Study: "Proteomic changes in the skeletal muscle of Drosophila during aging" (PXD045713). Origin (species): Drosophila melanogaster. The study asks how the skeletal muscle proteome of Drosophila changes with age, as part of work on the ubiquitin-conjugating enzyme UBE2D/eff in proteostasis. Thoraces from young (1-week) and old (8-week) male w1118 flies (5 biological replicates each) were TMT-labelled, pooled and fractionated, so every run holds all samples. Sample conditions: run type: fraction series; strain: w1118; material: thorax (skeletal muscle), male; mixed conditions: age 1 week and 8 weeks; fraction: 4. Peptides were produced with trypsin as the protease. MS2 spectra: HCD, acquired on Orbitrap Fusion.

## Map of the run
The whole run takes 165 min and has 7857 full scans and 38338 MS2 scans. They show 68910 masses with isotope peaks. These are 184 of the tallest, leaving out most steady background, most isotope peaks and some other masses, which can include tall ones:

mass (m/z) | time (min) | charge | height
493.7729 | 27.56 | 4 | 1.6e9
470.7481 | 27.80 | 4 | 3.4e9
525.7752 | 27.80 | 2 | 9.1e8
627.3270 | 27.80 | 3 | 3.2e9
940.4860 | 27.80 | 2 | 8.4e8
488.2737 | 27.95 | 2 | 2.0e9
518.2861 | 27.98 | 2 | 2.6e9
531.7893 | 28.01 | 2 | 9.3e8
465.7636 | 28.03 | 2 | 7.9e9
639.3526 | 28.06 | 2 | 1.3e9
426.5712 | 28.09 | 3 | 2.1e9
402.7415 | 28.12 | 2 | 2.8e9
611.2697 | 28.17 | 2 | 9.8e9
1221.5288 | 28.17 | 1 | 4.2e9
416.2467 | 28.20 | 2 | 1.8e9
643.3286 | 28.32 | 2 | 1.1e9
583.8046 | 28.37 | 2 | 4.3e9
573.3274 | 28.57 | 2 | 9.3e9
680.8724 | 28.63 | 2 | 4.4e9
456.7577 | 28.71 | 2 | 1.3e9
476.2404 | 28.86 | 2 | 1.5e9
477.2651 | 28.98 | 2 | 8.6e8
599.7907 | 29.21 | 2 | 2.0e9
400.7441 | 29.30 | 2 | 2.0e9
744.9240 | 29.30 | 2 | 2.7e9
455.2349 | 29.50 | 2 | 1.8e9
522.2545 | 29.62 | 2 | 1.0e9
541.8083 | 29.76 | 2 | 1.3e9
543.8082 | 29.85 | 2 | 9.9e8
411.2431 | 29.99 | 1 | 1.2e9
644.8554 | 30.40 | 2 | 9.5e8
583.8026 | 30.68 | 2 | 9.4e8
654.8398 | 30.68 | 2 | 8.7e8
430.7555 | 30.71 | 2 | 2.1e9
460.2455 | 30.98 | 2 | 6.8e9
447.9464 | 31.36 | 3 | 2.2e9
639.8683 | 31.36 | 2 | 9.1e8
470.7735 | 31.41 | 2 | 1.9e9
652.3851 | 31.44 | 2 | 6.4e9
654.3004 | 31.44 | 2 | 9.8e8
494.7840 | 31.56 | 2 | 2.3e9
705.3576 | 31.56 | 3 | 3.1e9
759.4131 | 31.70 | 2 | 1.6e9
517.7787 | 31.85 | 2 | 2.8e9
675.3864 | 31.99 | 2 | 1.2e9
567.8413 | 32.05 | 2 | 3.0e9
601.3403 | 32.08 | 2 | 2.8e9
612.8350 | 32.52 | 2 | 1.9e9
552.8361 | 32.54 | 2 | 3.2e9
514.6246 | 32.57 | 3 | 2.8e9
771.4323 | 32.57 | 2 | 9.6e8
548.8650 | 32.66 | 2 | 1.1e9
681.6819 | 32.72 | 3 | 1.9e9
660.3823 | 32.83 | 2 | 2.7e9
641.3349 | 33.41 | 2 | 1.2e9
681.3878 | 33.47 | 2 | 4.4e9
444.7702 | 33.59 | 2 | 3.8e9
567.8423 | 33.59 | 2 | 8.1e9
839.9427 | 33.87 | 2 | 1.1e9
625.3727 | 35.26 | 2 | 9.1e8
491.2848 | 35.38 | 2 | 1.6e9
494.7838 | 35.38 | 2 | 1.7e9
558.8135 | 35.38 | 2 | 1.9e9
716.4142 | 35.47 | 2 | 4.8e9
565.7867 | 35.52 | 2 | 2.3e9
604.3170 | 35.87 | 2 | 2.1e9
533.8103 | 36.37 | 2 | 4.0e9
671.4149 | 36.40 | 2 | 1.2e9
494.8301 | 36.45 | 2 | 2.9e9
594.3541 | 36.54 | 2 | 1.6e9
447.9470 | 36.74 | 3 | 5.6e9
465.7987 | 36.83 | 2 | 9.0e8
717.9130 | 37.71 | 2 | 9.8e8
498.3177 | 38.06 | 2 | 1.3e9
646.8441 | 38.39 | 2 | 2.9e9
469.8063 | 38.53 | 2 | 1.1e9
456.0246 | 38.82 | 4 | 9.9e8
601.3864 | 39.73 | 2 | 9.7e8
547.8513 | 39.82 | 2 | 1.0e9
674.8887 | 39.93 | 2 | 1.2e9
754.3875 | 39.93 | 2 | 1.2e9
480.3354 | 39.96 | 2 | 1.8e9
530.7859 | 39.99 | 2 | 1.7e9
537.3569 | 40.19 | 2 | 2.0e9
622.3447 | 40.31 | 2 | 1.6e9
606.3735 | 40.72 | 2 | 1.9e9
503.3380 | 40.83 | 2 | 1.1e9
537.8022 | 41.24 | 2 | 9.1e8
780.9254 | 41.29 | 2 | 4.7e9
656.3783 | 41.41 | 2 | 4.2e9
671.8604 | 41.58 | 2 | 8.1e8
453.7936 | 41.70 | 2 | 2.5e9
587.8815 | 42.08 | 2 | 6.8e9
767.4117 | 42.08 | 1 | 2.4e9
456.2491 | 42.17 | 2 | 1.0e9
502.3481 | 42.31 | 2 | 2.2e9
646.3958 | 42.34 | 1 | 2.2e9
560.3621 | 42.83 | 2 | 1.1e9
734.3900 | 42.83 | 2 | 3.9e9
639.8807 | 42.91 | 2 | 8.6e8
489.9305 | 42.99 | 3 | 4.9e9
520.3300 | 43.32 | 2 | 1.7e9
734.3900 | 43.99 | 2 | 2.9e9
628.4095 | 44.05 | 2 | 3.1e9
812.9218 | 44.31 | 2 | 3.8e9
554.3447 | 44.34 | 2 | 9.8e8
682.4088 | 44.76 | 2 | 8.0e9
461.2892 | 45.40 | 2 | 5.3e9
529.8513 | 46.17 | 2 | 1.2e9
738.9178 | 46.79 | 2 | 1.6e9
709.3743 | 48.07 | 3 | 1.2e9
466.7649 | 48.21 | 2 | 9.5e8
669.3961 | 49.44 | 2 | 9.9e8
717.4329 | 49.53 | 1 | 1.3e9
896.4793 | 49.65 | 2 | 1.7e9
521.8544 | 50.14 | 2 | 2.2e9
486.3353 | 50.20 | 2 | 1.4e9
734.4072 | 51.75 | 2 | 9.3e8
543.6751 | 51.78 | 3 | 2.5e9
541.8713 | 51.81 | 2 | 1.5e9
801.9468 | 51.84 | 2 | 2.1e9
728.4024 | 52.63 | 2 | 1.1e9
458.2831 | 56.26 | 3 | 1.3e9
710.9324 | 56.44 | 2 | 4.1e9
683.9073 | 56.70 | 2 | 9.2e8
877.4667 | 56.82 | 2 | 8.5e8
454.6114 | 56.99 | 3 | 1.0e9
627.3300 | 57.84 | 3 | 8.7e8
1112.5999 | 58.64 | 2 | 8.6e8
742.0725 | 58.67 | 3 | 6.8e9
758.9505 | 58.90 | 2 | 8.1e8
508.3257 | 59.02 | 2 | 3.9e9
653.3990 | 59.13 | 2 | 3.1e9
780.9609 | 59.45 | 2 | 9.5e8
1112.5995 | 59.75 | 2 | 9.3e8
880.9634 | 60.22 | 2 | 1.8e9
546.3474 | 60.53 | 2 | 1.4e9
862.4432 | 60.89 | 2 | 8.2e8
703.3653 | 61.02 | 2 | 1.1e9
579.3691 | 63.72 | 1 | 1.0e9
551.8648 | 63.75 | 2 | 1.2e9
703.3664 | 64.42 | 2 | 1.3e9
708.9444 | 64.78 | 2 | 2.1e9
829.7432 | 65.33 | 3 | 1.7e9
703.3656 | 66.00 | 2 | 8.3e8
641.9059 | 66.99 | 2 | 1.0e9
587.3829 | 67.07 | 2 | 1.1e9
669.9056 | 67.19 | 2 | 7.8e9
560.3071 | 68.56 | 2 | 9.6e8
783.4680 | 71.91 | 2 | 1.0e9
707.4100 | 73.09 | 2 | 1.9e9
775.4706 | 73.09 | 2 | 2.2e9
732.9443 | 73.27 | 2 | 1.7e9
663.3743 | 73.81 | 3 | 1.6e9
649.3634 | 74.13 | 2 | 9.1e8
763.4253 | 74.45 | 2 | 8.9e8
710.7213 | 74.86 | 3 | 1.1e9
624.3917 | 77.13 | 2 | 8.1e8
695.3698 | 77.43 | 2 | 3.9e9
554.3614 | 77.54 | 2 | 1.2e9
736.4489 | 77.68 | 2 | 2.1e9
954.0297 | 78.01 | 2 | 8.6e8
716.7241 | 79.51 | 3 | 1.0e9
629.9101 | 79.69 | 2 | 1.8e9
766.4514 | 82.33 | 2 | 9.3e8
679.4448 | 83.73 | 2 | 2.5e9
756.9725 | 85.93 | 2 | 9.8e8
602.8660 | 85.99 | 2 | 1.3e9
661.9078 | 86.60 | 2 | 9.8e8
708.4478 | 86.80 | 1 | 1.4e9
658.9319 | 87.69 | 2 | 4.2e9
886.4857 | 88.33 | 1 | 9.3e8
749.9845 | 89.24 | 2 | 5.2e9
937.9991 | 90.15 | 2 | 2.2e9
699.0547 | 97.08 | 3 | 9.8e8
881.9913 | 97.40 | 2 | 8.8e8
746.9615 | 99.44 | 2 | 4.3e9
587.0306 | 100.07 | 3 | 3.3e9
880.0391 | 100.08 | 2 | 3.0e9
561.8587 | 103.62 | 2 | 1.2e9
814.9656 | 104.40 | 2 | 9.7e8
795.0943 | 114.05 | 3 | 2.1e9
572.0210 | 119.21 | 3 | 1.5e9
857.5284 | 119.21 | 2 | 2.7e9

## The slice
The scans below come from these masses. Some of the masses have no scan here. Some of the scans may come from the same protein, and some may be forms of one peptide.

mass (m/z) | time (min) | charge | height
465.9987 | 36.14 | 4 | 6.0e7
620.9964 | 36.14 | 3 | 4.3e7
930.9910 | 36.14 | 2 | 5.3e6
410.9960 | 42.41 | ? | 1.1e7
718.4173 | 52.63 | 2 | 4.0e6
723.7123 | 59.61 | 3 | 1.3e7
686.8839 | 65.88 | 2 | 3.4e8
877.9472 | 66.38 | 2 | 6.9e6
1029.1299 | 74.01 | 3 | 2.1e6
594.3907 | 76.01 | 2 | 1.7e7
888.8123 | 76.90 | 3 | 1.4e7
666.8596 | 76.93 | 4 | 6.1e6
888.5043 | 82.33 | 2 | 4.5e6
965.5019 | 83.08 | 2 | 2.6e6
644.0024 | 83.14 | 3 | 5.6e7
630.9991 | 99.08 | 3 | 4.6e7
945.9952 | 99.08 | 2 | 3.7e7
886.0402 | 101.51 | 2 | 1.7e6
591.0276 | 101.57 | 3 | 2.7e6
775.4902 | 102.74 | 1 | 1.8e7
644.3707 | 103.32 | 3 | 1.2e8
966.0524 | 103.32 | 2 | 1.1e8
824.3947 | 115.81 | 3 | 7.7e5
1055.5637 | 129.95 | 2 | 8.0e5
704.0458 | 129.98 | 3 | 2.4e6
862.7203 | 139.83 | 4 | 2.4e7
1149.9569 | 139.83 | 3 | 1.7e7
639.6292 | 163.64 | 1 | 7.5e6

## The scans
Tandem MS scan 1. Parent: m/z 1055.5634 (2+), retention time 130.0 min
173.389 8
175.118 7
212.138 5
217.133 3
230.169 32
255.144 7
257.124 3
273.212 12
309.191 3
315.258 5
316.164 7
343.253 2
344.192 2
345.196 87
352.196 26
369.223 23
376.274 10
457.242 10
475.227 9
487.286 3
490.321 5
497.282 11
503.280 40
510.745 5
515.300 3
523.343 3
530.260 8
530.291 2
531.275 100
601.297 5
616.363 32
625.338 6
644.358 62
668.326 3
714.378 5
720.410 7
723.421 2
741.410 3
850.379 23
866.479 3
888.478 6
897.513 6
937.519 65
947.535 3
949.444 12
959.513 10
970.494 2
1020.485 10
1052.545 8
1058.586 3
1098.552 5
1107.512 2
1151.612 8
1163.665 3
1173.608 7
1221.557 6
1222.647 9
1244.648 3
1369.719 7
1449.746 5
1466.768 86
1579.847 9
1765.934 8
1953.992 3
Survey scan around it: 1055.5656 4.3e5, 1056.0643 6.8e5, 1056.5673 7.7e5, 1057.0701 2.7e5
Interpreted peaks:
175.118: y1+ +R
369.223: y3+ +PP
497.282: y4+ +Q
625.338: y5+ +Q
866.479: y7+ +LQ
937.519: y8+ +A
1052.545: y9+ +D
1151.612: y10+ +V
1222.647: y11+ +A
1369.719: y12+ +F
1466.768: y13+ +P
1579.847: y14+ +L
1765.934: y15+ +W
345.196: b1+ +[+229.1629]-D
531.275: b2+ +W
644.358: b3+ +L
741.410: b4+ +P
888.478: b5+ +F
959.513: b6+ +A
1058.586: b7+ +V
1173.608: b8+ +D
1244.648: b9+ +A
255.144: y2-NH3+
352.196: y3-NH3+
1449.746: y13-NH3+
503.280: a2+
616.363: a3+
257.124: int QQ
316.164: int PFA
530.260: int PFAVD
601.297: int PFAVDA
230.169: tag ion
Interpretation: [+229.1629]-DWLPFAVDALQQQPPR (confident)
Source protein: Protein gone early (goe, Q9XZ14)

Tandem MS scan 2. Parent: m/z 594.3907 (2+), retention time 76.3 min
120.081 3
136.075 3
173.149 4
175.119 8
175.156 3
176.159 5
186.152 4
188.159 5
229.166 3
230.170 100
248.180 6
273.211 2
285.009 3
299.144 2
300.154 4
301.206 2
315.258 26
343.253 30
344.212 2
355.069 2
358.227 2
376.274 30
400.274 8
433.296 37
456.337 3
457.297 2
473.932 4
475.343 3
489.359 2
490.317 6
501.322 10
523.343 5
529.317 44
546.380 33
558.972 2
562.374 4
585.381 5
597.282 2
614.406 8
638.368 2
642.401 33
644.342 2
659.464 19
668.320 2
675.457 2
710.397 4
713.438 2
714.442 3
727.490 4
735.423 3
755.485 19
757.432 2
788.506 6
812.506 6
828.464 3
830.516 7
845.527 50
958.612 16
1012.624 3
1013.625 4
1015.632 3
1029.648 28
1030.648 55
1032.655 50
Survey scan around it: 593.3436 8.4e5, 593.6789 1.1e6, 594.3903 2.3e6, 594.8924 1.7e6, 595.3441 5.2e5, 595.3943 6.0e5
Interpreted peaks:
376.274: y1+ +K[+229.1629]
433.296: y2+ +G
546.380: y3+ +I
659.464: y4+ +I
788.506: y5+ +E
845.527: y6+ +G
343.253: b1+ +[+229.1629]-I
400.274: b2+ +G
529.317: b3+ +E
642.401: b4+ +I
755.485: b5+ +I
812.506: b6+ +G
315.258: a1+
501.322: a3+
614.406: a4+
727.490: a5+
585.381: precursor-H2O++
300.154: int GEI
230.170: tag ion
Interpretation: [+229.1629]-IGEIIGK[+229.1629] (confident)
Source protein: non-specific serine/threonine protein kinase (Tcs5, Q9VRJ6)

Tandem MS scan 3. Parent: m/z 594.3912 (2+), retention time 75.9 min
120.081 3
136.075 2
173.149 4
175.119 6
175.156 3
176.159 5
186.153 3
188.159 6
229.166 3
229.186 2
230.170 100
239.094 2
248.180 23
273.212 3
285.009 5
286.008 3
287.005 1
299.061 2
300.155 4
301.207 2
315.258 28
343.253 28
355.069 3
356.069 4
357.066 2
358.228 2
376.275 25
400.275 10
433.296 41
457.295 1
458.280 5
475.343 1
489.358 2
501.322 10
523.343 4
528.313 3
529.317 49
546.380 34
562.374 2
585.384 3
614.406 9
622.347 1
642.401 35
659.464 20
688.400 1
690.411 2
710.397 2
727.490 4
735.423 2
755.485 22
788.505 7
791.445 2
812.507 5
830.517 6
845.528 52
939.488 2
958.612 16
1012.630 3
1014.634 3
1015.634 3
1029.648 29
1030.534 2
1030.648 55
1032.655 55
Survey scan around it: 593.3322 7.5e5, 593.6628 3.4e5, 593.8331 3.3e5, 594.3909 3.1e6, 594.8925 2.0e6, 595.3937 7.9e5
The same precursor as scan 2 and at about the same time. Recurring here: scan 2's b5+, b6+, y1+, y2+, y3+, y4+, y5+ and y6+.
Interpreted peaks:
376.275: y1+ +K[+229.1629]
433.296: y2+ +G
546.380: y3+ +I
659.464: y4+ +I
788.505: y5+ +E
845.528: y6+ +G
343.253: b1+ +[+229.1629]-I
400.275: b2+ +G
529.317: b3+ +E
642.401: b4+ +I
755.485: b5+ +I
812.507: b6+ +G
315.258: a1+
501.322: a3+
614.406: a4+
727.490: a5+
585.384: precursor-H2O++
300.155: int GEI
230.170: tag ion
Interpretation: [+229.1629]-IGEIIGK[+229.1629] (confident)
Source protein: non-specific serine/threonine protein kinase (Tcs5, Q9VRJ6)

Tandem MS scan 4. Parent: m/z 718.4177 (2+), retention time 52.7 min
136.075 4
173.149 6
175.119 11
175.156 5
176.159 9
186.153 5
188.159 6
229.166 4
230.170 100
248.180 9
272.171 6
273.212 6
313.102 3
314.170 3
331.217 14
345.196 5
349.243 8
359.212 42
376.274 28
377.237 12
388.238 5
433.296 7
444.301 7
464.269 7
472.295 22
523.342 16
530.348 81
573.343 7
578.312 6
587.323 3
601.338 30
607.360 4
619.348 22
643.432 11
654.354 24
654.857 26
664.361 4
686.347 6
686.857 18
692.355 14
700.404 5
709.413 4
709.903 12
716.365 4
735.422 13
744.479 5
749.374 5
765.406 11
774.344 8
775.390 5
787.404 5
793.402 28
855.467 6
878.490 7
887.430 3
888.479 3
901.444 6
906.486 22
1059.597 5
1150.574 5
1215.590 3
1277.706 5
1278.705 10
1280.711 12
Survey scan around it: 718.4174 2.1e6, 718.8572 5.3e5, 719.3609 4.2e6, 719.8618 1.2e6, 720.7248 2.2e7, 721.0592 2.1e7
Interpreted peaks:
376.274: y1+ +K[+229.1629]
433.296: y2+ +G
530.348: y3+ +P
643.432: y4+ +L
744.479: y5+ +T
1059.597: y8+ +SNN
377.237: b1+ +[+229.1629]-F
464.269: b2+ +S
578.312: b3+ +N
692.355: b4+ +N
793.402: b5+ +T
906.486: b6+ +L
775.390: b5-H2O+
888.479: b6-H2O+
349.243: a1+
664.361: a4+
765.406: a5+
878.490: a6+
709.413: precursor-H2O++
709.903: precursor-NH3++
230.170: tag ion
Interpretation: [+229.1629]-FSNNTLPGK[+229.1629] (confident)
Source protein: Serine/threonine-protein kinase Wnk (Wnk, M9PGC5)

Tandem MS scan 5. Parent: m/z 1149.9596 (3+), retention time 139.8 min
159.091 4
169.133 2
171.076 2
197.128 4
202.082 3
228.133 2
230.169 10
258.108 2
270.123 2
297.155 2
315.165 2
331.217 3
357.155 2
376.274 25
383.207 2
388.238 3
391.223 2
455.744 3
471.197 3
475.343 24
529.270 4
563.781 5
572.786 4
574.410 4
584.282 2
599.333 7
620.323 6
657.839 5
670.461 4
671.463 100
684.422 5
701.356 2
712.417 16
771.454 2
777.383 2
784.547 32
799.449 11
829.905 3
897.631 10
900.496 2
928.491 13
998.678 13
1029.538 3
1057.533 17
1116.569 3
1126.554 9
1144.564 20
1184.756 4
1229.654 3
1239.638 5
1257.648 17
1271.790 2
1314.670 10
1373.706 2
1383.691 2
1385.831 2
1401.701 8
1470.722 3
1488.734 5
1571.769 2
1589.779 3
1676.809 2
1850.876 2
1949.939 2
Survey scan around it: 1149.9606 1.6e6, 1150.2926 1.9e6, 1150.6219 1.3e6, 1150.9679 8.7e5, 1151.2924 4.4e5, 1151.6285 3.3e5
Interpreted peaks:
376.274: y1+ +K[+229.1629]
475.343: y2+ +V
574.410: y3+ +V
671.463: y4+ +P
784.547: y5+ +L
897.631: y6+ +I
998.678: y7+ +T
1184.756: y8+ +W
1271.790: y9+ +S
1385.831: y10+ +N
331.217: b1+ +[+229.1629]-T
388.238: b2+ +G
599.333: b4+ +PN
712.417: b5+ +L
799.449: b6+ +S
928.491: b7+ +E
1057.533: b8+ +E
1144.564: b9+ +S
1257.648: b10+ +L
1314.670: b11+ +G
1401.701: b12+ +S
1488.734: b13+ +S
1589.779: b14+ +T
1676.809: b15+ +S
1850.876: b17+ +SS
1949.939: b18+ +V
1126.554: b9-H2O+
1239.638: b10-H2O+
1383.691: b12-H2O+
1470.722: b13-H2O+
1571.769: b14-H2O+
684.422: a5+
771.454: a6+
900.496: a7+
1029.538: a8+
1116.569: a9+
1229.654: a10+
1373.706: a12+
169.133: int PV-CO
197.128: int PV
202.082: int NS
228.133: int NL
297.155: int NLS-H2O
315.165: int NLS
159.091: immonium W
230.169: tag ion
Interpretation: [+229.1629]-TGPNLSEESLGSSTSSSVLNSWTILPVVK[+229.1629] (confident)
Source protein: Uncharacterized protein, isoform F (Dmel\CG42354, M9PHV4)

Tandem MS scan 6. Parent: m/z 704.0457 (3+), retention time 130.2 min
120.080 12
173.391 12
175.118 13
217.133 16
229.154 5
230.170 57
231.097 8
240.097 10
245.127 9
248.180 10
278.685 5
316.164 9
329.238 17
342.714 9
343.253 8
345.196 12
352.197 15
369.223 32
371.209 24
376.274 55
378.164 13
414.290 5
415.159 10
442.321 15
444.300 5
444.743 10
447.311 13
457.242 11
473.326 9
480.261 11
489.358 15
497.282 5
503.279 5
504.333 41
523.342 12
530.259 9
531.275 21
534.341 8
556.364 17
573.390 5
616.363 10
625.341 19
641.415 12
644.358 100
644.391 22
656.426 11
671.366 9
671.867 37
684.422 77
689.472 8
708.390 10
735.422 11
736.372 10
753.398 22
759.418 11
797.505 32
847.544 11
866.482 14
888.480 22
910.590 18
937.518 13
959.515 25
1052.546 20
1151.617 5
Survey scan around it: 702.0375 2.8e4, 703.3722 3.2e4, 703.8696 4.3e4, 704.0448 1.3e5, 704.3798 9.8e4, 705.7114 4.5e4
Same neutral mass as scan 1, in a different charge state and at about the same time. Shared peaks include that scan's y1+, y3+, y4+, y5+, y7+, y8+, y9+ and y10+.
Interpreted peaks:
175.118: y1+ +R
369.223: y3+ +PP
497.282: y4+ +Q
625.341: y5+ +Q
753.398: y6+ +Q
866.482: y7+ +L
937.518: y8+ +A
1052.546: y9+ +D
1151.617: y10+ +V
345.196: b1+ +[+229.1629]-D
531.275: b2+ +W
644.358: b3+ +L
888.480: b5+ +PF
959.515: b6+ +A
352.197: y3-NH3+
736.372: y6-NH3+
503.279: a2+
616.363: a3+
316.164: int PFA
530.259: int PFAVD
120.080: immonium F
230.170: tag ion
Interpretation: [+229.1629]-DWLPFAVDALQQQPPR (confident)
Source protein: Protein gone early (goe, Q9XZ14)

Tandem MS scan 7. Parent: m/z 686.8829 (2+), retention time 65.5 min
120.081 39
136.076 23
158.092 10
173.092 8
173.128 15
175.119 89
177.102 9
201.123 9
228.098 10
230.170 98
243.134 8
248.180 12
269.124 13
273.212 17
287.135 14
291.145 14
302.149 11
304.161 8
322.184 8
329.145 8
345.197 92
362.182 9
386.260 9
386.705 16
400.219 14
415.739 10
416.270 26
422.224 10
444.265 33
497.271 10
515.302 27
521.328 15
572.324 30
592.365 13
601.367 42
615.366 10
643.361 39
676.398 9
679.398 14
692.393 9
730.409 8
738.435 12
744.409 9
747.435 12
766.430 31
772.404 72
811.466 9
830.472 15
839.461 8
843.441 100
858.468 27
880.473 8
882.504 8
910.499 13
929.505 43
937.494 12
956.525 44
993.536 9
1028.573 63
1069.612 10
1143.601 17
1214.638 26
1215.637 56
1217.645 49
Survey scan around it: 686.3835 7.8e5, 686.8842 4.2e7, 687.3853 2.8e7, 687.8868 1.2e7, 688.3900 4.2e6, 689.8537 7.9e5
Interpreted peaks:
175.119: y1+ +R
304.161: y2+ +E
601.367: y5+ +ALL
730.409: y6+ +E
858.468: y8+ +GA
929.505: y9+ +A
1028.573: y10+ +V
345.197: b1+ +[+229.1629]-D
444.265: b2+ +V
515.302: b3+ +A
572.324: b4+ +G
643.361: b5+ +A
772.404: b6+ +E
843.441: b7+ +A
956.525: b8+ +L
1069.612: b9+ +L
158.092: y1-NH3+
287.135: y2-NH3+
400.219: y3-NH3+
416.270: a2+
615.366: a5+
744.409: a6+
243.134: int LE
329.145: int AGAE
230.170: tag ion
Interpretation: [+229.1629]-DVAGAEALLER (confident)
Source protein: Spectrin alpha chain (alpha-Spec, P13395)

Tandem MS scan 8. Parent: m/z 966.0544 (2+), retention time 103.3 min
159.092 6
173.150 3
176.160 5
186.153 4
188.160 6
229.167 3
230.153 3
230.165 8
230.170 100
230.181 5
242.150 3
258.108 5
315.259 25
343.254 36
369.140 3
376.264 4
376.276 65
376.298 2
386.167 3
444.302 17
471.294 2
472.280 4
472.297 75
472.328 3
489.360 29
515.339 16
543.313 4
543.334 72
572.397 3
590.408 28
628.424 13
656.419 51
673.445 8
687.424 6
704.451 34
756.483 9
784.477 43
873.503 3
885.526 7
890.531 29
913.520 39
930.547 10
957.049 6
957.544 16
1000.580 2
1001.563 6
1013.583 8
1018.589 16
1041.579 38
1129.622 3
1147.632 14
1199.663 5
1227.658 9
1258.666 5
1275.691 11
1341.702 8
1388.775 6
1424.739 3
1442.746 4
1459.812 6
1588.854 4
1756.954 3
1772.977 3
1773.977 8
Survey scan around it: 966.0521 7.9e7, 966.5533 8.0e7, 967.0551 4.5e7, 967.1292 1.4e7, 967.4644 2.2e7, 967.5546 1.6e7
Interpreted peaks:
376.276: y1+ +K[+229.1629]
489.360: y2+ +L
590.408: y3+ +T
704.451: y4+ +N
890.531: y5+ +W
1018.589: y6+ +Q
1147.632: y7+ +E
1275.691: y8+ +Q
1388.775: y9+ +L
1459.812: y10+ +A
1588.854: y11+ +E
343.254: b1+ +[+229.1629]-L
472.297: b2+ +E
543.334: b3+ +A
656.419: b4+ +L
784.477: b5+ +Q
913.520: b6+ +E
1041.579: b7+ +Q
1227.658: b8+ +W
1341.702: b9+ +N
1442.746: b10+ +T
472.328: y2-NH3+
572.397: y3-H2O+
687.424: y4-NH3+
873.503: y5-NH3+
1000.580: y6-H2O+
1001.563: y6-NH3+
1129.622: y7-H2O+
1258.666: y8-NH3+
1424.739: b10-H2O+
315.259: a1+
444.302: a2+
515.339: a3+
628.424: a4+
756.483: a5+
885.526: a6+
1013.583: a7+
1199.663: a8+
957.049: precursor-H2O++
957.544: precursor-NH3++
242.150: int LQ
258.108: int QE
386.167: int QEQ
159.092: immonium W
230.170: tag ion
Interpretation: [+229.1629]-LEALQEQWNTLK[+229.1629] (confident)
Source protein: Spectrin alpha chain (alpha-Spec, P13395)

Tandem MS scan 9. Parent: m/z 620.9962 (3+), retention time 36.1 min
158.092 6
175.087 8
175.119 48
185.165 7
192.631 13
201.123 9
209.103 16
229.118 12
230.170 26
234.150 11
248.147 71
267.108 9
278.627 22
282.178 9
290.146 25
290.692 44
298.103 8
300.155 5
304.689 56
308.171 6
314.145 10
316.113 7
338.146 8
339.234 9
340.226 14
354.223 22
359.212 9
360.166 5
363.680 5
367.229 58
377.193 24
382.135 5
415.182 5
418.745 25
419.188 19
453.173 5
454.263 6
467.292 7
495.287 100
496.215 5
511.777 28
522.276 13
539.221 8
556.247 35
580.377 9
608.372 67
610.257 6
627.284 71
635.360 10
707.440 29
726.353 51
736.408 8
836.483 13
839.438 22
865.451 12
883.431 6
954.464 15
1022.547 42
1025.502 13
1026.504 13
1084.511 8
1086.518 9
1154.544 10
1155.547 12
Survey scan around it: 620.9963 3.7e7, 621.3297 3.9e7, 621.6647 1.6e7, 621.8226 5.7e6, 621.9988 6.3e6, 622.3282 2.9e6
Interpreted peaks:
175.119: y1+ +R
290.146: y2+ +D
419.188: y3+ +E
556.247: y4+ +H
278.627: y4++
627.284: y5+ +A
314.145: y5++
726.353: y6+ +V
363.680: y6++
839.438: y7+ +I
954.464: y8+ +D
1025.502: y9+ +A
1154.544: y10+ +E
367.229: b1+ +[+229.1629]-H
495.287: b2+ +Q
248.147: b2++
608.372: b3+ +L
304.689: b3++
707.440: b4+ +V
354.223: b4++
836.483: b5+ +E
418.745: b5++
454.263: b6++ +A
1022.547: b7+ +D
511.777: b7++
158.092: y1-NH3+
539.221: y4-NH3+
610.257: y5-NH3+
339.234: a1+
467.292: a2+
580.377: a3+
201.123: int VE-CO
209.103: int AH
229.118: int VE
267.108: int HE
298.103: int EAD-H2O
300.155: int VEA
308.171: int VAH
316.113: int EAD
338.146: int AHE
382.135: int HED
415.182: int VEAD
453.173: int AHED
230.170: tag ion
1026.504: y9+ isotope
1155.547: y10+ isotope
Interpretation: [+229.1629]-HQLVEADIVAHEDR (confident)
Source protein: Spectrin alpha chain (alpha-Spec, P13395)

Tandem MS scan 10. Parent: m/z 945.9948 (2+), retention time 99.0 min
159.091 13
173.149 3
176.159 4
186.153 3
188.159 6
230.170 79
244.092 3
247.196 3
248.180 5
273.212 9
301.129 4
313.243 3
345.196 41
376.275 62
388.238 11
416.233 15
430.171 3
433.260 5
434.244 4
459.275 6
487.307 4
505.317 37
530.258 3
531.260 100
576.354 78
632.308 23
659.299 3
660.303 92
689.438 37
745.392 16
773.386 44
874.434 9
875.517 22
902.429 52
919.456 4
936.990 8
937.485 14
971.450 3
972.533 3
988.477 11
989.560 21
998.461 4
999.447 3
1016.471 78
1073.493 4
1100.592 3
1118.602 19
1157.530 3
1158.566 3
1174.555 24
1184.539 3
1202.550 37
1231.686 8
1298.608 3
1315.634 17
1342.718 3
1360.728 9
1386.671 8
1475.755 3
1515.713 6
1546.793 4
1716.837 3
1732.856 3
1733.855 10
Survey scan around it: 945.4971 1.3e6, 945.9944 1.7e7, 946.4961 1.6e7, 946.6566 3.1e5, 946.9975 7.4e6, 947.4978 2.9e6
Interpreted peaks:
376.275: y1+ +K[+229.1629]
505.317: y2+ +E
576.354: y3+ +A
689.438: y4+ +I
875.517: y5+ +W
989.560: y6+ +N
1118.602: y7+ +E
1231.686: y8+ +I
1360.728: y9+ +E
1475.755: y10+ +D
1546.793: y11+ +A
345.196: b1+ +[+229.1629]-D
416.233: b2+ +A
531.260: b3+ +D
660.303: b4+ +E
773.386: b5+ +I
902.429: b6+ +E
1016.471: b7+ +N
1202.550: b8+ +W
1315.634: b9+ +I
1386.671: b10+ +A
1515.713: b11+ +E
487.307: y2-H2O+
972.533: y6-NH3+
1100.592: y7-H2O+
1342.718: y9-H2O+
998.461: b7-H2O+
999.447: b7-NH3+
1184.539: b8-H2O+
1298.608: b9-NH3+
388.238: a2+
632.308: a4+
745.392: a5+
874.434: a6+
988.477: a7+
1174.555: a8+
936.990: precursor-H2O++
937.485: precursor-NH3++
244.092: int EN
301.129: int NW
430.171: int ENW
159.091: immonium W
230.170: tag ion
Interpretation: [+229.1629]-DADEIENWIAEK[+229.1629] (confident)
Source protein: Spectrin alpha chain (alpha-Spec, P13395)

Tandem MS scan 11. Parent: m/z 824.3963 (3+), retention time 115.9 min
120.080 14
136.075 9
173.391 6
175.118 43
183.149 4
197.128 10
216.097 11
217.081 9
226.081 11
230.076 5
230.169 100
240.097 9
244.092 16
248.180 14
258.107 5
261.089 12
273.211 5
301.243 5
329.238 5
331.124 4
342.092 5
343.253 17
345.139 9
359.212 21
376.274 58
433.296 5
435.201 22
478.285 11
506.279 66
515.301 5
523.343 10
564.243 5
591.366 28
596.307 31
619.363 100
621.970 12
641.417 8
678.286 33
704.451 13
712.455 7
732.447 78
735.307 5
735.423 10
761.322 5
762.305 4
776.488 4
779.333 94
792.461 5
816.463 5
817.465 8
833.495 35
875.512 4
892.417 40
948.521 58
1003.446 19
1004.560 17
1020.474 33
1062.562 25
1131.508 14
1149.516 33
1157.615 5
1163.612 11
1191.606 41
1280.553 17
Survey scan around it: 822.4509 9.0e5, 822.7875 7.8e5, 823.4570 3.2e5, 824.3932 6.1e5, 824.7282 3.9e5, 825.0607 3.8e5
Interpreted peaks:
175.118: y1+ +R
435.201: y3+ +ME
564.243: y4+ +E
678.286: y5+ +N
779.333: y6+ +T
892.417: y7+ +I
1020.474: y8+ +Q
1149.516: y9+ +E
1280.553: y10+ +M
359.212: b1+ +[+229.1629]-E
506.279: b2+ +F
619.363: b3+ +I
732.447: b4+ +L
833.495: b5+ +T
948.521: b6+ +D
1062.562: b7+ +N
1191.606: b8+ +E
761.322: y6-H2O+
762.305: y6-NH3+
1003.446: y8-NH3+
1131.508: y9-H2O+
478.285: a2+
591.366: a3+
704.451: a4+
1163.612: a8+
216.097: int TN
217.081: int TD
226.081: int NE-H2O
230.076: int DN
240.097: int EQ-H2O
244.092: int NE
258.107: int EQ
261.089: int EM
331.124: int TDN
345.139: int TNE
120.080: immonium F
230.169: tag ion
Interpretation: [+229.1629]-EFILTDNEMEQITNEMER (fairly confident)
Source protein: Moesin/ezrin/radixin homolog 2 (Mer, Q24564)

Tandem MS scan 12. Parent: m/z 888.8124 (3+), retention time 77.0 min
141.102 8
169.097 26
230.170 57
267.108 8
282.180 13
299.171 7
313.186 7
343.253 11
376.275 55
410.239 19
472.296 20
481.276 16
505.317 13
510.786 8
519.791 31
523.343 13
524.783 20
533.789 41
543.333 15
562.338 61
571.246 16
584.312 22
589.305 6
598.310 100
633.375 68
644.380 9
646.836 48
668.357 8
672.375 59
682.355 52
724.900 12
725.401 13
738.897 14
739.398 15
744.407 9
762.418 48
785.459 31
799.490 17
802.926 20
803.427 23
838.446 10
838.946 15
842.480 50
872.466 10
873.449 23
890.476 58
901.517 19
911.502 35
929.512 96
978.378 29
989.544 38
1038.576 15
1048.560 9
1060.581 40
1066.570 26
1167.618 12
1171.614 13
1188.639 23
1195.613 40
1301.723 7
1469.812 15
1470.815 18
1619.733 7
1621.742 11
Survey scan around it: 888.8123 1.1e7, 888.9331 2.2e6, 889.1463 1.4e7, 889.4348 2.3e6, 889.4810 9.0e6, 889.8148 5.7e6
Interpreted peaks:
376.275: y1+ +K[+229.1629]
505.317: y2+ +E
562.338: y3+ +G
633.375: y4+ +A
762.418: y5+ +E
890.476: y6+ +Q
989.544: y7+ +V
1060.581: y8+ +A
1188.639: y9+ +Q
1301.723: y10+ +I
1469.812: y12+ +PA
343.253: b1+ +[+229.1629]-L
472.296: b2+ +E
543.333: b3+ +A
672.375: b4+ +E
785.459: b5+ +L
842.480: b6+ +G
929.512: b7+ +S
1066.570: b8+ +H
533.789: b8++
1195.613: b9+ +E
598.310: b9++
646.836: b10++ +P
682.355: b11++ +A
738.897: b12++ +I
802.926: b13++ +Q
838.446: b14++ +A
744.407: y5-H2O+
872.466: y6-H2O+
873.449: y6-NH3+
1171.614: y9-NH3+
911.502: b7-H2O+
1048.560: b8-H2O+
524.783: b8-H2O++
589.305: b9-H2O++
644.380: a4+
901.517: a7+
1038.576: a8+
1167.618: a9+
141.102: int PA-CO
169.097: int PA
267.108: int HE
282.180: int PAI
299.171: int QAV
313.186: int AIQ
410.239: int PAIQ
481.276: int PAIQA
230.170: tag ion
739.398: b12++ isotope
803.427: b13++ isotope
838.946: b14++ isotope
1470.815: y12+ isotope
Interpretation: [+229.1629]-LEAELGSHEPAIQAVQEAGEK[+229.1629] (confident)
Source protein: Spectrin alpha chain (alpha-Spec, P13395)

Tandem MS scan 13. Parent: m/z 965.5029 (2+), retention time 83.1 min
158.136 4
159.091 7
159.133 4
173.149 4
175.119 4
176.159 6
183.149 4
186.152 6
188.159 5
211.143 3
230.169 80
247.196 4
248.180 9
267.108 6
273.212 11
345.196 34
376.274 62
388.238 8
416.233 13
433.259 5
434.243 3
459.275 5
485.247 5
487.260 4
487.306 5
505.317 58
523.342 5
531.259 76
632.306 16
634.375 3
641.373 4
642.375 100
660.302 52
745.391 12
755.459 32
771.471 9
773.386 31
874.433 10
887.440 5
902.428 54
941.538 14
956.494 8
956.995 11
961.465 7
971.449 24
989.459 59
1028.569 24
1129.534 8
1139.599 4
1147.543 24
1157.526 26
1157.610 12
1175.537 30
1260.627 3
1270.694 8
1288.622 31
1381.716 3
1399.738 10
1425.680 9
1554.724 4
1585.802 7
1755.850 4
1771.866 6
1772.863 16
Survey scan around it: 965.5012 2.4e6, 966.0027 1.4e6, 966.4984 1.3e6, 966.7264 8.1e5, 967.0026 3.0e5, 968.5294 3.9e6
Interpreted peaks:
376.274: y1+ +K[+229.1629]
505.317: y2+ +E
642.375: y3+ +H
755.459: y4+ +I
941.538: y5+ +W
1028.569: y6+ +S
1157.610: y7+ +E
1270.694: y8+ +L
1399.738: y9+ +E
1585.802: y11+ +AD
345.196: b1+ +[+229.1629]-D
416.233: b2+ +A
531.259: b3+ +D
660.302: b4+ +E
773.386: b5+ +L
902.428: b6+ +E
989.459: b7+ +S
1175.537: b8+ +W
1288.622: b9+ +I
1425.680: b10+ +H
1554.724: b11+ +E
487.306: y2-H2O+
1139.599: y7-H2O+
1381.716: y9-H2O+
971.449: b7-H2O+
1157.526: b8-H2O+
388.238: a2+
632.306: a4+
745.391: a5+
874.433: a6+
961.465: a7+
1147.543: a8+
1260.627: a9+
956.494: precursor-H2O++
267.108: int HE
159.091: immonium W
230.169: tag ion
956.995: precursor-H2O++ isotope
Interpretation: [+229.1629]-DADELESWIHEK[+229.1629] (confident)
Source protein: Spectrin alpha chain (alpha-Spec, P13395)

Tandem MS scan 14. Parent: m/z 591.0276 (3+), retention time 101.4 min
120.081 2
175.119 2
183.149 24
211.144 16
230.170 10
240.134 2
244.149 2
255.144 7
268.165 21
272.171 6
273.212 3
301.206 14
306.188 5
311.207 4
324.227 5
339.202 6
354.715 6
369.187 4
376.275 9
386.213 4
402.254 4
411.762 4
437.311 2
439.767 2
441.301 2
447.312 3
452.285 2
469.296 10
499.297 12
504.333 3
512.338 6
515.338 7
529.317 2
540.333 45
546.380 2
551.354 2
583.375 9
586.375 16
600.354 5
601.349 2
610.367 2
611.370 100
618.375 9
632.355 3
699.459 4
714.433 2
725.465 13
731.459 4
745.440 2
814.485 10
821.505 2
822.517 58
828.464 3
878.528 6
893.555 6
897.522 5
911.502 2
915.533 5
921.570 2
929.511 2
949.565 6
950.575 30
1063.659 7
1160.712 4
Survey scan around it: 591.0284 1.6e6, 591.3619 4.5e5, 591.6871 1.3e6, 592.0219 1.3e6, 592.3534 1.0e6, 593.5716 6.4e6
Interpreted peaks:
175.119: y1+ +R
272.171: y2+ +P
386.213: y3+ +N
499.297: y4+ +L
725.465: y6+ +LI
822.517: y7+ +P
411.762: y7++
893.555: y8+ +A
950.575: y9+ +G
1063.659: y10+ +L
1160.712: y11+ +P
301.206: b1+ +[+229.1629]-A
469.296: b3+ +PA
540.333: b4+ +A
611.370: b5+ +A
821.505: b7+ +PL
878.528: b8+ +G
949.565: b9+ +A
255.144: y2-NH3+
369.187: y3-NH3+
273.212: a1+
441.301: a3+
512.338: a4+
583.375: a5+
921.570: a9+
183.149: int PL-CO
211.144: int PL
240.134: int PAA
268.165: int PLG
324.227: int PLI
339.202: int APLG
437.311: int PLIL
551.354: int PLILN
230.170: tag ion
Interpretation: [+229.1629]-APAAAPLGAPLILNPR (confident)
Source protein: Protein held out wings (how, O01367)

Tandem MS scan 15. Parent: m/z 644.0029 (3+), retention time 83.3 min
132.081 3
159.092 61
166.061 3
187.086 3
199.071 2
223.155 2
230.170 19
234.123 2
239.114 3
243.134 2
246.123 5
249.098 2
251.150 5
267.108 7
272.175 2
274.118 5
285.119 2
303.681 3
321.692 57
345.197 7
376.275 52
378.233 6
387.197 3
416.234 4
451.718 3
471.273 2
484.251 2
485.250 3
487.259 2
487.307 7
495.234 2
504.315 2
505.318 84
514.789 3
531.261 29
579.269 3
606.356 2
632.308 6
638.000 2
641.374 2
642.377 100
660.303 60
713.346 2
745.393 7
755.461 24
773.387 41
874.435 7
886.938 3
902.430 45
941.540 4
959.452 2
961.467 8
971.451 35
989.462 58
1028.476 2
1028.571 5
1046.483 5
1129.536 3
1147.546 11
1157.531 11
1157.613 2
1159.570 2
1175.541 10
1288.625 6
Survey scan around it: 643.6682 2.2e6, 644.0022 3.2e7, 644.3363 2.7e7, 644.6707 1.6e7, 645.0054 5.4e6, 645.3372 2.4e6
The same neutral mass as scan 13, in a different charge state and at about the same time. Recurring here: that scan's b9+, y1+, y2+, y3+, y4+, y5+, y6+ and y7+.
Interpreted peaks:
376.275: y1+ +K[+229.1629]
505.318: y2+ +E
642.377: y3+ +H
321.692: y3++
755.461: y4+ +I
378.233: y4++
941.540: y5+ +W
471.273: y5++
1028.571: y6+ +S
514.789: y6++
1157.613: y7+ +E
345.197: b1+ +[+229.1629]-D
416.234: b2+ +A
531.261: b3+ +D
660.303: b4+ +E
773.387: b5+ +L
902.430: b6+ +E
989.462: b7+ +S
1175.541: b8+ +W
1288.625: b9+ +I
713.346: b10++ +H
487.307: y2-H2O+
971.451: b7-H2O+
1157.531: b8-H2O+
632.308: a4+
745.393: a5+
874.435: a6+
961.467: a7+
1147.546: a8+
638.000: precursor-H2O+++
223.155: int IH-CO
239.114: int HE-CO
243.134: int EL
246.123: int SW-CO
249.098: int HE-H2O
251.150: int IH
267.108: int HE
274.118: int SW
159.092: immonium W
230.170: tag ion
Interpretation: [+229.1629]-DADELESWIHEK[+229.1629] (confident)
Source protein: Spectrin alpha chain (alpha-Spec, P13395)

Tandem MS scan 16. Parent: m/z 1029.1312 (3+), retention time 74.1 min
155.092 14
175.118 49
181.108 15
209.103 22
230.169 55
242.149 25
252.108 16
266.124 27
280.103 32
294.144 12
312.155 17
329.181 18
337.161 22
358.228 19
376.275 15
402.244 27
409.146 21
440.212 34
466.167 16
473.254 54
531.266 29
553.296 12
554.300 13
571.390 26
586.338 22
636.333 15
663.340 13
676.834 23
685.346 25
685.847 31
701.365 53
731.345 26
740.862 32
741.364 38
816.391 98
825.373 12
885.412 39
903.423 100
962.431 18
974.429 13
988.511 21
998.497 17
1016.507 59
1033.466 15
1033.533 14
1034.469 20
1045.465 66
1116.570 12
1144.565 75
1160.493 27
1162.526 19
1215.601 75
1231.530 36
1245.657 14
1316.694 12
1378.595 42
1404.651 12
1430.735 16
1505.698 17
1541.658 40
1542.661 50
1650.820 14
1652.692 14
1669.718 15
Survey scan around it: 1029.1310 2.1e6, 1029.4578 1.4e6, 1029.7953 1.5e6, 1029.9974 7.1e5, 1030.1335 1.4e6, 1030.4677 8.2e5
Interpreted peaks:
175.118: y1+ +R
358.228: b1+ +[+229.1629]-Q
473.254: b2+ +D
586.338: b3+ +L
701.365: b4+ +D
816.391: b5+ +D
903.423: b6+ +S
1016.507: b7+ +L
1144.565: b8+ +Q
1215.601: b9+ +A
676.834: b10++ +H
740.862: b11++ +Q
531.266: y4-CH4SO+
731.345: y6-CH4SO+
974.429: y8-CH4SO+
1045.465: y9-CH4SO+
1160.493: y10-CH4SO+
1231.530: y11-CH4SO+
1378.595: y12-CH4SO+
1541.658: y13-CH4SO+
1669.718: y14-CH4SO+
885.412: b6-H2O+
998.497: b7-H2O+
988.511: a7+
1116.570: a8+
329.181: int SLQ
337.161: int QAH
230.169: tag ion
741.364: b11++ isotope
1542.661: y13-CH4SO+ isotope
Interpretation: [+229.1629]-QDLDDSLQAHQYFADANEAESWM[+15.9949]R (confident)
Source protein: Spectrin alpha chain (alpha-Spec, P13395)

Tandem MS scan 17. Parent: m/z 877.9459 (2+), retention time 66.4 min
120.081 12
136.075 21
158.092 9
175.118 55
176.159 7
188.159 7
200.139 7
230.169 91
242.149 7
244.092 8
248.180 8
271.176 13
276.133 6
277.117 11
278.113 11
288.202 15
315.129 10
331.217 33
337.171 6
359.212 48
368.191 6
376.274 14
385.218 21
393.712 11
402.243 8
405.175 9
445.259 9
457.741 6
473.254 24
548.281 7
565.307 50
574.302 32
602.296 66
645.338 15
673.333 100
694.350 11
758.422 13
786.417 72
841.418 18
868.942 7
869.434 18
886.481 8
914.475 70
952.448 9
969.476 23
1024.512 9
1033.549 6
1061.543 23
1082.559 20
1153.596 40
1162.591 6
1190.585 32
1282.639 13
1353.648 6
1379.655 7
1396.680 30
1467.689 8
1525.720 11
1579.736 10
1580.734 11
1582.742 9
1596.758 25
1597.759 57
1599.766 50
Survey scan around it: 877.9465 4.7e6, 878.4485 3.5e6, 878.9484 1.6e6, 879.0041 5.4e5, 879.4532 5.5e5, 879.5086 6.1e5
Interpreted peaks:
175.118: y1+ +R
288.202: y2+ +I
402.243: y3+ +N
565.307: y4+ +Y
694.350: y5+ +E
841.418: y6+ +F
969.476: y7+ +Q
1082.559: y8+ +I
1153.596: y9+ +A
1282.639: y10+ +E
1396.680: y11+ +N
359.212: b1+ +[+229.1629]-E
473.254: b2+ +N
602.296: b3+ +E
673.333: b4+ +A
786.417: b5+ +I
914.475: b6+ +Q
1061.543: b7+ +F
1190.585: b8+ +E
1353.648: b9+ +Y
1467.689: b10+ +N
158.092: y1-NH3+
271.176: y2-NH3+
385.218: y3-NH3+
548.281: y4-NH3+
952.448: y7-NH3+
1379.655: y11-NH3+
331.217: a1+
445.259: a2+
574.302: a3+
645.338: a4+
758.422: a5+
886.481: a6+
1033.549: a7+
1162.591: a8+
868.942: precursor-H2O++
869.434: precursor-NH3++
242.149: int IQ
244.092: int NE
276.133: int QF
277.117: int FE
278.113: int YN
315.129: int NEA
405.175: int QFE
120.081: immonium F
136.075: immonium Y
230.169: tag ion
Interpretation: [+229.1629]-ENEAIQFEYNIR (confident)
Source protein: Serine/threonine-protein kinase Wnk (Wnk, M9PGC5)

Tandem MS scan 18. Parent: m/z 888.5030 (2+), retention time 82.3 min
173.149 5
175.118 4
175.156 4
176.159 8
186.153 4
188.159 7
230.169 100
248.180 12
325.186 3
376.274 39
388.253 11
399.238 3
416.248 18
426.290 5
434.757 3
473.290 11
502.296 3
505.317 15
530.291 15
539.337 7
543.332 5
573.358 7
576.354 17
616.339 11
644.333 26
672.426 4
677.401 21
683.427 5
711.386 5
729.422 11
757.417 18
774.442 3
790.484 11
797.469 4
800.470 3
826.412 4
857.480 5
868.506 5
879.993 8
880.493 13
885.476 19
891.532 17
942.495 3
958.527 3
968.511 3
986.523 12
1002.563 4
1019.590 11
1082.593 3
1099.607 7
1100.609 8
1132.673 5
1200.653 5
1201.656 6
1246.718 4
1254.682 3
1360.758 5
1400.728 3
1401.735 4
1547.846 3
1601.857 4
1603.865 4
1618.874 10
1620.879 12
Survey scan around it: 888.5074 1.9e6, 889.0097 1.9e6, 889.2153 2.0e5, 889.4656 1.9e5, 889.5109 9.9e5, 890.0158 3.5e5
Interpreted peaks:
376.274: y1+ +K[+229.1629]
505.317: y2+ +E
576.354: y3+ +A
677.401: y4+ +T
790.484: y5+ +L
891.532: y6+ +T
1019.590: y7+ +Q
1132.673: y8+ +L
1246.718: y9+ +N
1360.758: y10+ +N
416.248: b1+ +[+229.1629]-W
530.291: b2+ +N
644.333: b3+ +N
757.417: b4+ +L
885.476: b5+ +Q
986.523: b6+ +T
1099.607: b7+ +L
1200.653: b8+ +T
1400.728: b10+ +AE
1002.563: y7-NH3+
968.511: b6-H2O+
388.253: a1+
502.296: a2+
616.339: a3+
729.422: a4+
857.480: a5+
958.527: a6+
879.993: precursor-NH3++
230.169: tag ion
880.493: precursor-NH3++ isotope
1100.609: b7+ isotope
1201.656: b8+ isotope
1401.735: b10+ isotope
Interpretation: [+229.1629]-WNNLQTLTAEK[+229.1629] (confident)
Source protein: Spectrin alpha chain (alpha-Spec, P13395)

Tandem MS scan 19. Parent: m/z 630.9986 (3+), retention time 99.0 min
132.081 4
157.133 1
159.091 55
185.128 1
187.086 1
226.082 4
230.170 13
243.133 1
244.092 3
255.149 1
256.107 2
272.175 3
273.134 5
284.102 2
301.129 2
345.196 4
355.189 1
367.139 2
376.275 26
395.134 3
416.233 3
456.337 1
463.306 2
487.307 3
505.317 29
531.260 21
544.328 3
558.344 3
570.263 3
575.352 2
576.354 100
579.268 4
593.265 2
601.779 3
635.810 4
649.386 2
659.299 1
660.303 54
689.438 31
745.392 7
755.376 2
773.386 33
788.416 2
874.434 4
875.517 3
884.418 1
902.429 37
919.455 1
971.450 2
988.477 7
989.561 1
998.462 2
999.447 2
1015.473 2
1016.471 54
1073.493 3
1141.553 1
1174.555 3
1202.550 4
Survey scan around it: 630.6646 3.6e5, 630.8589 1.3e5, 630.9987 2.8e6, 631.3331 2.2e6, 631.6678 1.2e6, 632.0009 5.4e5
The same neutral mass as scan 10, at another charge and at about the same time. Recurring here: that scan's b7+, b8+, y1+, y2+, y3+, y4+, y5+ and y6+.
Interpreted peaks:
376.275: y1+ +K[+229.1629]
505.317: y2+ +E
576.354: y3+ +A
689.438: y4+ +I
875.517: y5+ +W
989.561: y6+ +N
345.196: b1+ +[+229.1629]-D
416.233: b2+ +A
531.260: b3+ +D
660.303: b4+ +E
773.386: b5+ +I
902.429: b6+ +E
1016.471: b7+ +N
1202.550: b8+ +W
487.307: y2-H2O+
558.344: y3-H2O+
755.376: b5-H2O+
884.418: b6-H2O+
998.462: b7-H2O+
999.447: b7-NH3+
745.392: a5+
874.434: a6+
988.477: a7+
1174.555: a8+
157.133: int IA-CO
185.128: int IA
226.082: int EN-H2O
243.133: int EI
244.092: int EN
273.134: int NW-CO
301.129: int NW
159.091: immonium W
230.170: tag ion
Interpretation: [+229.1629]-DADEIENWIAEK[+229.1629] (confident)
Source protein: Spectrin alpha chain (alpha-Spec, P13395)

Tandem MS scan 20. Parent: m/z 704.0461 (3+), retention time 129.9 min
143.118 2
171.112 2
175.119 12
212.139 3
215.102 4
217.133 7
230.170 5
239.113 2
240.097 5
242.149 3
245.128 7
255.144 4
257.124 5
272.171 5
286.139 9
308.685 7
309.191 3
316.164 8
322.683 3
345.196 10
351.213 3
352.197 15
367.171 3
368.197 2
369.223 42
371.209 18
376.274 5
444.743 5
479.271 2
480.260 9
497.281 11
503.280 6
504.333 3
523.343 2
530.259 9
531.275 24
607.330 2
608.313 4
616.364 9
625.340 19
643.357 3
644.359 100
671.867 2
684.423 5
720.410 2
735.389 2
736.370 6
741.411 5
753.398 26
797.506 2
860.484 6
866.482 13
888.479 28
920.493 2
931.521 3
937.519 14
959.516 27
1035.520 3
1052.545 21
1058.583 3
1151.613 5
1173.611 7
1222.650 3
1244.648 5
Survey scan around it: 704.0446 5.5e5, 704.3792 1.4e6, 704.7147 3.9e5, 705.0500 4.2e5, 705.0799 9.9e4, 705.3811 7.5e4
Same precursor as scan 6 and at about the same time. Shared peaks include that scan's y3+, y4+, y5+, y6+, y7+, y8+, y9+ and y10+.
Interpreted peaks:
175.119: y1+ +R
272.171: y2+ +P
369.223: y3+ +P
497.281: y4+ +Q
625.340: y5+ +Q
753.398: y6+ +Q
866.482: y7+ +L
937.519: y8+ +A
1052.545: y9+ +D
1151.613: y10+ +V
1222.650: y11+ +A
345.196: b1+ +[+229.1629]-D
531.275: b2+ +W
644.359: b3+ +L
741.411: b4+ +P
888.479: b5+ +F
959.516: b6+ +A
1058.583: b7+ +V
1173.611: b8+ +D
1244.648: b9+ +A
255.144: y2-NH3+
351.213: y3-H2O+
352.197: y3-NH3+
479.271: y4-H2O+
608.313: y5-NH3+
736.370: y6-NH3+
920.493: y8-NH3+
1035.520: y9-NH3+
503.280: a2+
616.364: a3+
860.484: a5+
931.521: a6+
143.118: int AV-CO
171.112: int AV
215.102: int VD
217.133: int PF-CO
242.149: int LQ
245.128: int PF
257.124: int QQ
286.139: int AVD
316.164: int PFA
530.259: int PFAVD
230.170: tag ion
Interpretation: [+229.1629]-DWLPFAVDALQQQPPR (confident)
Source protein: Protein gone early (goe, Q9XZ14)

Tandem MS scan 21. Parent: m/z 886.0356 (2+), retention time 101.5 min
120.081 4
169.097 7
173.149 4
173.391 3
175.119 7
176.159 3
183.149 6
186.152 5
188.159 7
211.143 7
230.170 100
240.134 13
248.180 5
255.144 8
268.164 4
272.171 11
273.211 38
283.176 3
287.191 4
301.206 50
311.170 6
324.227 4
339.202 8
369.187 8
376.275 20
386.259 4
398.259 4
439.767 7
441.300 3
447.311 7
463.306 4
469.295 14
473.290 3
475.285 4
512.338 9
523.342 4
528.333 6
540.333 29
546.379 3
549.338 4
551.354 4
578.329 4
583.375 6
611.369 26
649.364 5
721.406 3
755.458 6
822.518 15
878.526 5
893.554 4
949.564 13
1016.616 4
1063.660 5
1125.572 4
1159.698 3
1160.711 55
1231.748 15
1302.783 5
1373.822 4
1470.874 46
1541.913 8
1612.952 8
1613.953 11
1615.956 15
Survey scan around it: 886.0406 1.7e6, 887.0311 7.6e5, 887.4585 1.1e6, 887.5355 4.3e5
Same neutral mass as scan 14, in a different charge state and at about the same time. Shared peaks include scan 14's b8+, b9+, y1+, y2+, y7+, y8+, y10+ and y11+.
Interpreted peaks:
175.119: y1+ +R
272.171: y2+ +P
822.518: y7+
893.554: y8+ +A
1063.660: y10+ +LG
1160.711: y11+ +P
1231.748: y12+ +A
1302.783: y13+ +A
1373.822: y14+ +A
1470.874: y15+ +P
301.206: b1+ +[+229.1629]-A
398.259: b2+ +P
469.295: b3+ +A
540.333: b4+ +A
611.369: b5+ +A
878.526: b8+ +PLG
949.564: b9+ +A
1159.698: b11+ +PL
255.144: y2-NH3+
369.187: y3-NH3+
273.211: a1+
441.300: a3+
512.338: a4+
583.375: a5+
169.097: int PA
183.149: int PL-CO
211.143: int PL
240.134: int PAA
268.164: int PLG
311.170: int PAAA
324.227: int PLI
339.202: int APLG
549.338: int PLGAPL
551.354: int PLILN
230.170: tag ion
Interpretation: [+229.1629]-APAAAPLGAPLILNPR (fairly confident)
Source protein: Protein held out wings (how, O01367)

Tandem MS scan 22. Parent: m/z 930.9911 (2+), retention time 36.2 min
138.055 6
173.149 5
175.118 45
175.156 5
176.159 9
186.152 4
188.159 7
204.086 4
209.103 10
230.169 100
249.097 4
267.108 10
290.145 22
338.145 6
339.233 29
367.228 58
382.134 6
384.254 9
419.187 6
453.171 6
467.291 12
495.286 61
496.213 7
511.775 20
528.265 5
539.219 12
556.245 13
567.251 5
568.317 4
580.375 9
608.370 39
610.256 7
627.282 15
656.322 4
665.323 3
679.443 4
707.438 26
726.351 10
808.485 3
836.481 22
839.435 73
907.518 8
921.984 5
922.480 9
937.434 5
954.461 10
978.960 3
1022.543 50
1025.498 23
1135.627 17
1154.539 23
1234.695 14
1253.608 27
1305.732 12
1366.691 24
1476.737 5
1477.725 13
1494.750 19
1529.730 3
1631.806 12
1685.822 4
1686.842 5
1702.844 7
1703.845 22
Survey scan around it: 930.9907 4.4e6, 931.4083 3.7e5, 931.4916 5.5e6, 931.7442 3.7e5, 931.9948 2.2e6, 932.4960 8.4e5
The same neutral mass as scan 9, in a different charge state and at about the same time. Shared peaks include scan 9's y3+, y4+, y5+, y6+, y7+, y8+, y9+ and y10+.
Interpreted peaks:
175.118: y1+ +R
290.145: y2+ +D
419.187: y3+ +E
556.245: y4+ +H
627.282: y5+ +A
726.351: y6+ +V
839.435: y7+ +I
954.461: y8+ +D
1025.498: y9+ +A
1154.539: y10+ +E
1253.608: y11+ +V
1366.691: y12+ +L
1494.750: y13+ +Q
367.228: b1+ +[+229.1629]-H
495.286: b2+ +Q
608.370: b3+ +L
707.438: b4+ +V
836.481: b5+ +E
907.518: b6+ +A
1022.543: b7+ +D
511.775: b7++
1135.627: b8+ +I
568.317: b8++
1234.695: b9+ +V
1305.732: b10+ +A
539.219: y4-NH3+
610.256: y5-NH3+
937.434: y8-NH3+
1476.737: y13-H2O+
1477.725: y13-NH3+
339.233: a1+
467.291: a2+
580.375: a3+
679.443: a4+
808.485: a5+
921.984: precursor-H2O++
922.480: precursor-NH3++
209.103: int AH
249.097: int HE-H2O
267.108: int HE
338.145: int AHE
382.134: int HED
453.171: int AHED
230.169: tag ion
Interpretation: [+229.1629]-HQLVEADIVAHEDR (confident)
Source protein: Spectrin alpha chain (alpha-Spec, P13395)

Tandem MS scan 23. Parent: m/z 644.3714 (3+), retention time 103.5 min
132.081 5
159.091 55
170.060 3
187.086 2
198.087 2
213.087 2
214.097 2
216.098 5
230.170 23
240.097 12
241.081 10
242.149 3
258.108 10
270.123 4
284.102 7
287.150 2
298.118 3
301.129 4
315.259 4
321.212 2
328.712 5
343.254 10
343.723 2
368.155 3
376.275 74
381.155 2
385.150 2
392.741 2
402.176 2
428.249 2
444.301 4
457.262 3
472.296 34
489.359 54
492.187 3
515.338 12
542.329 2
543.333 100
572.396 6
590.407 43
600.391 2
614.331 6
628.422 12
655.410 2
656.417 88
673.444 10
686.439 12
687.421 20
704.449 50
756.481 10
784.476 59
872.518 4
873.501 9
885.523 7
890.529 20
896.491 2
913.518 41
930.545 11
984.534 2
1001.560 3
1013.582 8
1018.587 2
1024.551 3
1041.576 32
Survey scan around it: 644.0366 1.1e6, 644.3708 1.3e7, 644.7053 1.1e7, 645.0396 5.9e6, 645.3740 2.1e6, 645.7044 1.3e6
Same neutral mass as scan 8, in a different charge state and at about the same time. The peaks in common include scan 8's b6+, b7+, y1+, y2+, y3+, y4+, y5+ and y6+.
Interpreted peaks:
376.275: y1+ +K[+229.1629]
489.359: y2+ +L
590.407: y3+ +T
704.449: y4+ +N
890.529: y5+ +W
1018.587: y6+ +Q
343.254: b1+ +[+229.1629]-L
472.296: b2+ +E
543.333: b3+ +A
656.417: b4+ +L
784.476: b5+ +Q
913.518: b6+ +E
1041.576: b7+ +Q
572.396: y3-H2O+
686.439: y4-H2O+
687.421: y4-NH3+
343.723: y4-H2O++
872.518: y5-H2O+
873.501: y5-NH3+
1001.560: y6-NH3+
896.491: b6-NH3+
1024.551: b7-NH3+
315.259: a1+
444.301: a2+
515.338: a3+
628.422: a4+
756.481: a5+
885.523: a6+
1013.582: a7+
198.087: int NT-H2O
216.098: int NT
240.097: int QE-H2O
242.149: int LQ
258.108: int QE
301.129: int WN
402.176: int WNT
159.091: immonium W
230.170: tag ion
Interpretation: [+229.1629]-LEALQEQWNTLK[+229.1629] (confident)
Source protein: Spectrin alpha chain (alpha-Spec, P13395)

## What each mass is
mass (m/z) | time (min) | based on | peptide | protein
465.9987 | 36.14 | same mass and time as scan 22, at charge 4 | [+229.1629]-HQLVEADIVAHEDR | alpha-Spec
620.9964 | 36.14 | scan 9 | [+229.1629]-HQLVEADIVAHEDR | alpha-Spec
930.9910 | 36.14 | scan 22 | [+229.1629]-HQLVEADIVAHEDR | alpha-Spec
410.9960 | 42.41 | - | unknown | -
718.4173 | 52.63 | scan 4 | [+229.1629]-FSNNTLPGK[+229.1629] | Wnk
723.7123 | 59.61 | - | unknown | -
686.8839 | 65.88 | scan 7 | [+229.1629]-DVAGAEALLER | alpha-Spec
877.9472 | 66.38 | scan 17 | [+229.1629]-ENEAIQFEYNIR | Wnk
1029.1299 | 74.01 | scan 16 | [+229.1629]-QDLDDSLQAHQYFADANEAESWM[+15.9949]R | alpha-Spec
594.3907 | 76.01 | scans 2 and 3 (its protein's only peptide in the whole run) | [+229.1629]-IGEIIGK[+229.1629] | Tcs5 (rests on one peptide)
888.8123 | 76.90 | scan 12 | [+229.1629]-LEAELGSHEPAIQAVQEAGEK[+229.1629] | alpha-Spec
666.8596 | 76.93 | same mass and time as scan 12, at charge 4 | [+229.1629]-LEAELGSHEPAIQAVQEAGEK[+229.1629] | alpha-Spec
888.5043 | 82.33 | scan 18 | [+229.1629]-WNNLQTLTAEK[+229.1629] | alpha-Spec
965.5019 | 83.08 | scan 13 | [+229.1629]-DADELESWIHEK[+229.1629] | alpha-Spec
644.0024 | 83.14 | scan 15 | [+229.1629]-DADELESWIHEK[+229.1629] | alpha-Spec
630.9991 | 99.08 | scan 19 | [+229.1629]-DADEIENWIAEK[+229.1629] | alpha-Spec
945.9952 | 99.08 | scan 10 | [+229.1629]-DADEIENWIAEK[+229.1629] | alpha-Spec
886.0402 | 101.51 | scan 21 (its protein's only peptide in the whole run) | [+229.1629]-APAAAPLGAPLILNPR | how (rests on one peptide)
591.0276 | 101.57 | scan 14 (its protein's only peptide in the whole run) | [+229.1629]-APAAAPLGAPLILNPR | how (rests on one peptide)
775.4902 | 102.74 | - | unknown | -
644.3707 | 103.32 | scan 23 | [+229.1629]-LEALQEQWNTLK[+229.1629] | alpha-Spec
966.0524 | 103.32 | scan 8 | [+229.1629]-LEALQEQWNTLK[+229.1629] | alpha-Spec
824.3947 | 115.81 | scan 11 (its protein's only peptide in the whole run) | [+229.1629]-EFILTDNEMEQITNEMER | Mer (rests on one peptide)
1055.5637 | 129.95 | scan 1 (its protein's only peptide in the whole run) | [+229.1629]-DWLPFAVDALQQQPPR | goe (rests on one peptide)
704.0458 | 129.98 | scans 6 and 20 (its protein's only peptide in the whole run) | [+229.1629]-DWLPFAVDALQQQPPR | goe (rests on one peptide)
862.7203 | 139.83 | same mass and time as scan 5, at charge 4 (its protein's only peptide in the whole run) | [+229.1629]-TGPNLSEESLGSSTSSSVLNSWTILPVVK[+229.1629] | Uncharacterized protein, isoform F (M9PHV4) (rests on one peptide)
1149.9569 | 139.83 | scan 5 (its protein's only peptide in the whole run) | [+229.1629]-TGPNLSEESLGSSTSSSVLNSWTILPVVK[+229.1629] | Uncharacterized protein, isoform F (M9PHV4) (rests on one peptide)
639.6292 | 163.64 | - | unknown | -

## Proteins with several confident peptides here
- Scans 4 and 17: 2 peptides of Serine/threonine-protein kinase Wnk (Wnk, M9PGC5). These scans cover residues 143-151 and 772-783 of its 2462 residues.
- Scans 7, 8, 9, 10, 12, 13, 15, 16, 18, 19, 22 and 23: 8 peptides of Spectrin alpha chain (alpha-Spec, P13395). These scans cover residues 55-66, 395-405, 868-879, 887-910, 1163-1173, 1507-1518, 1648-1661 and 1757-1777 of its 2415 residues.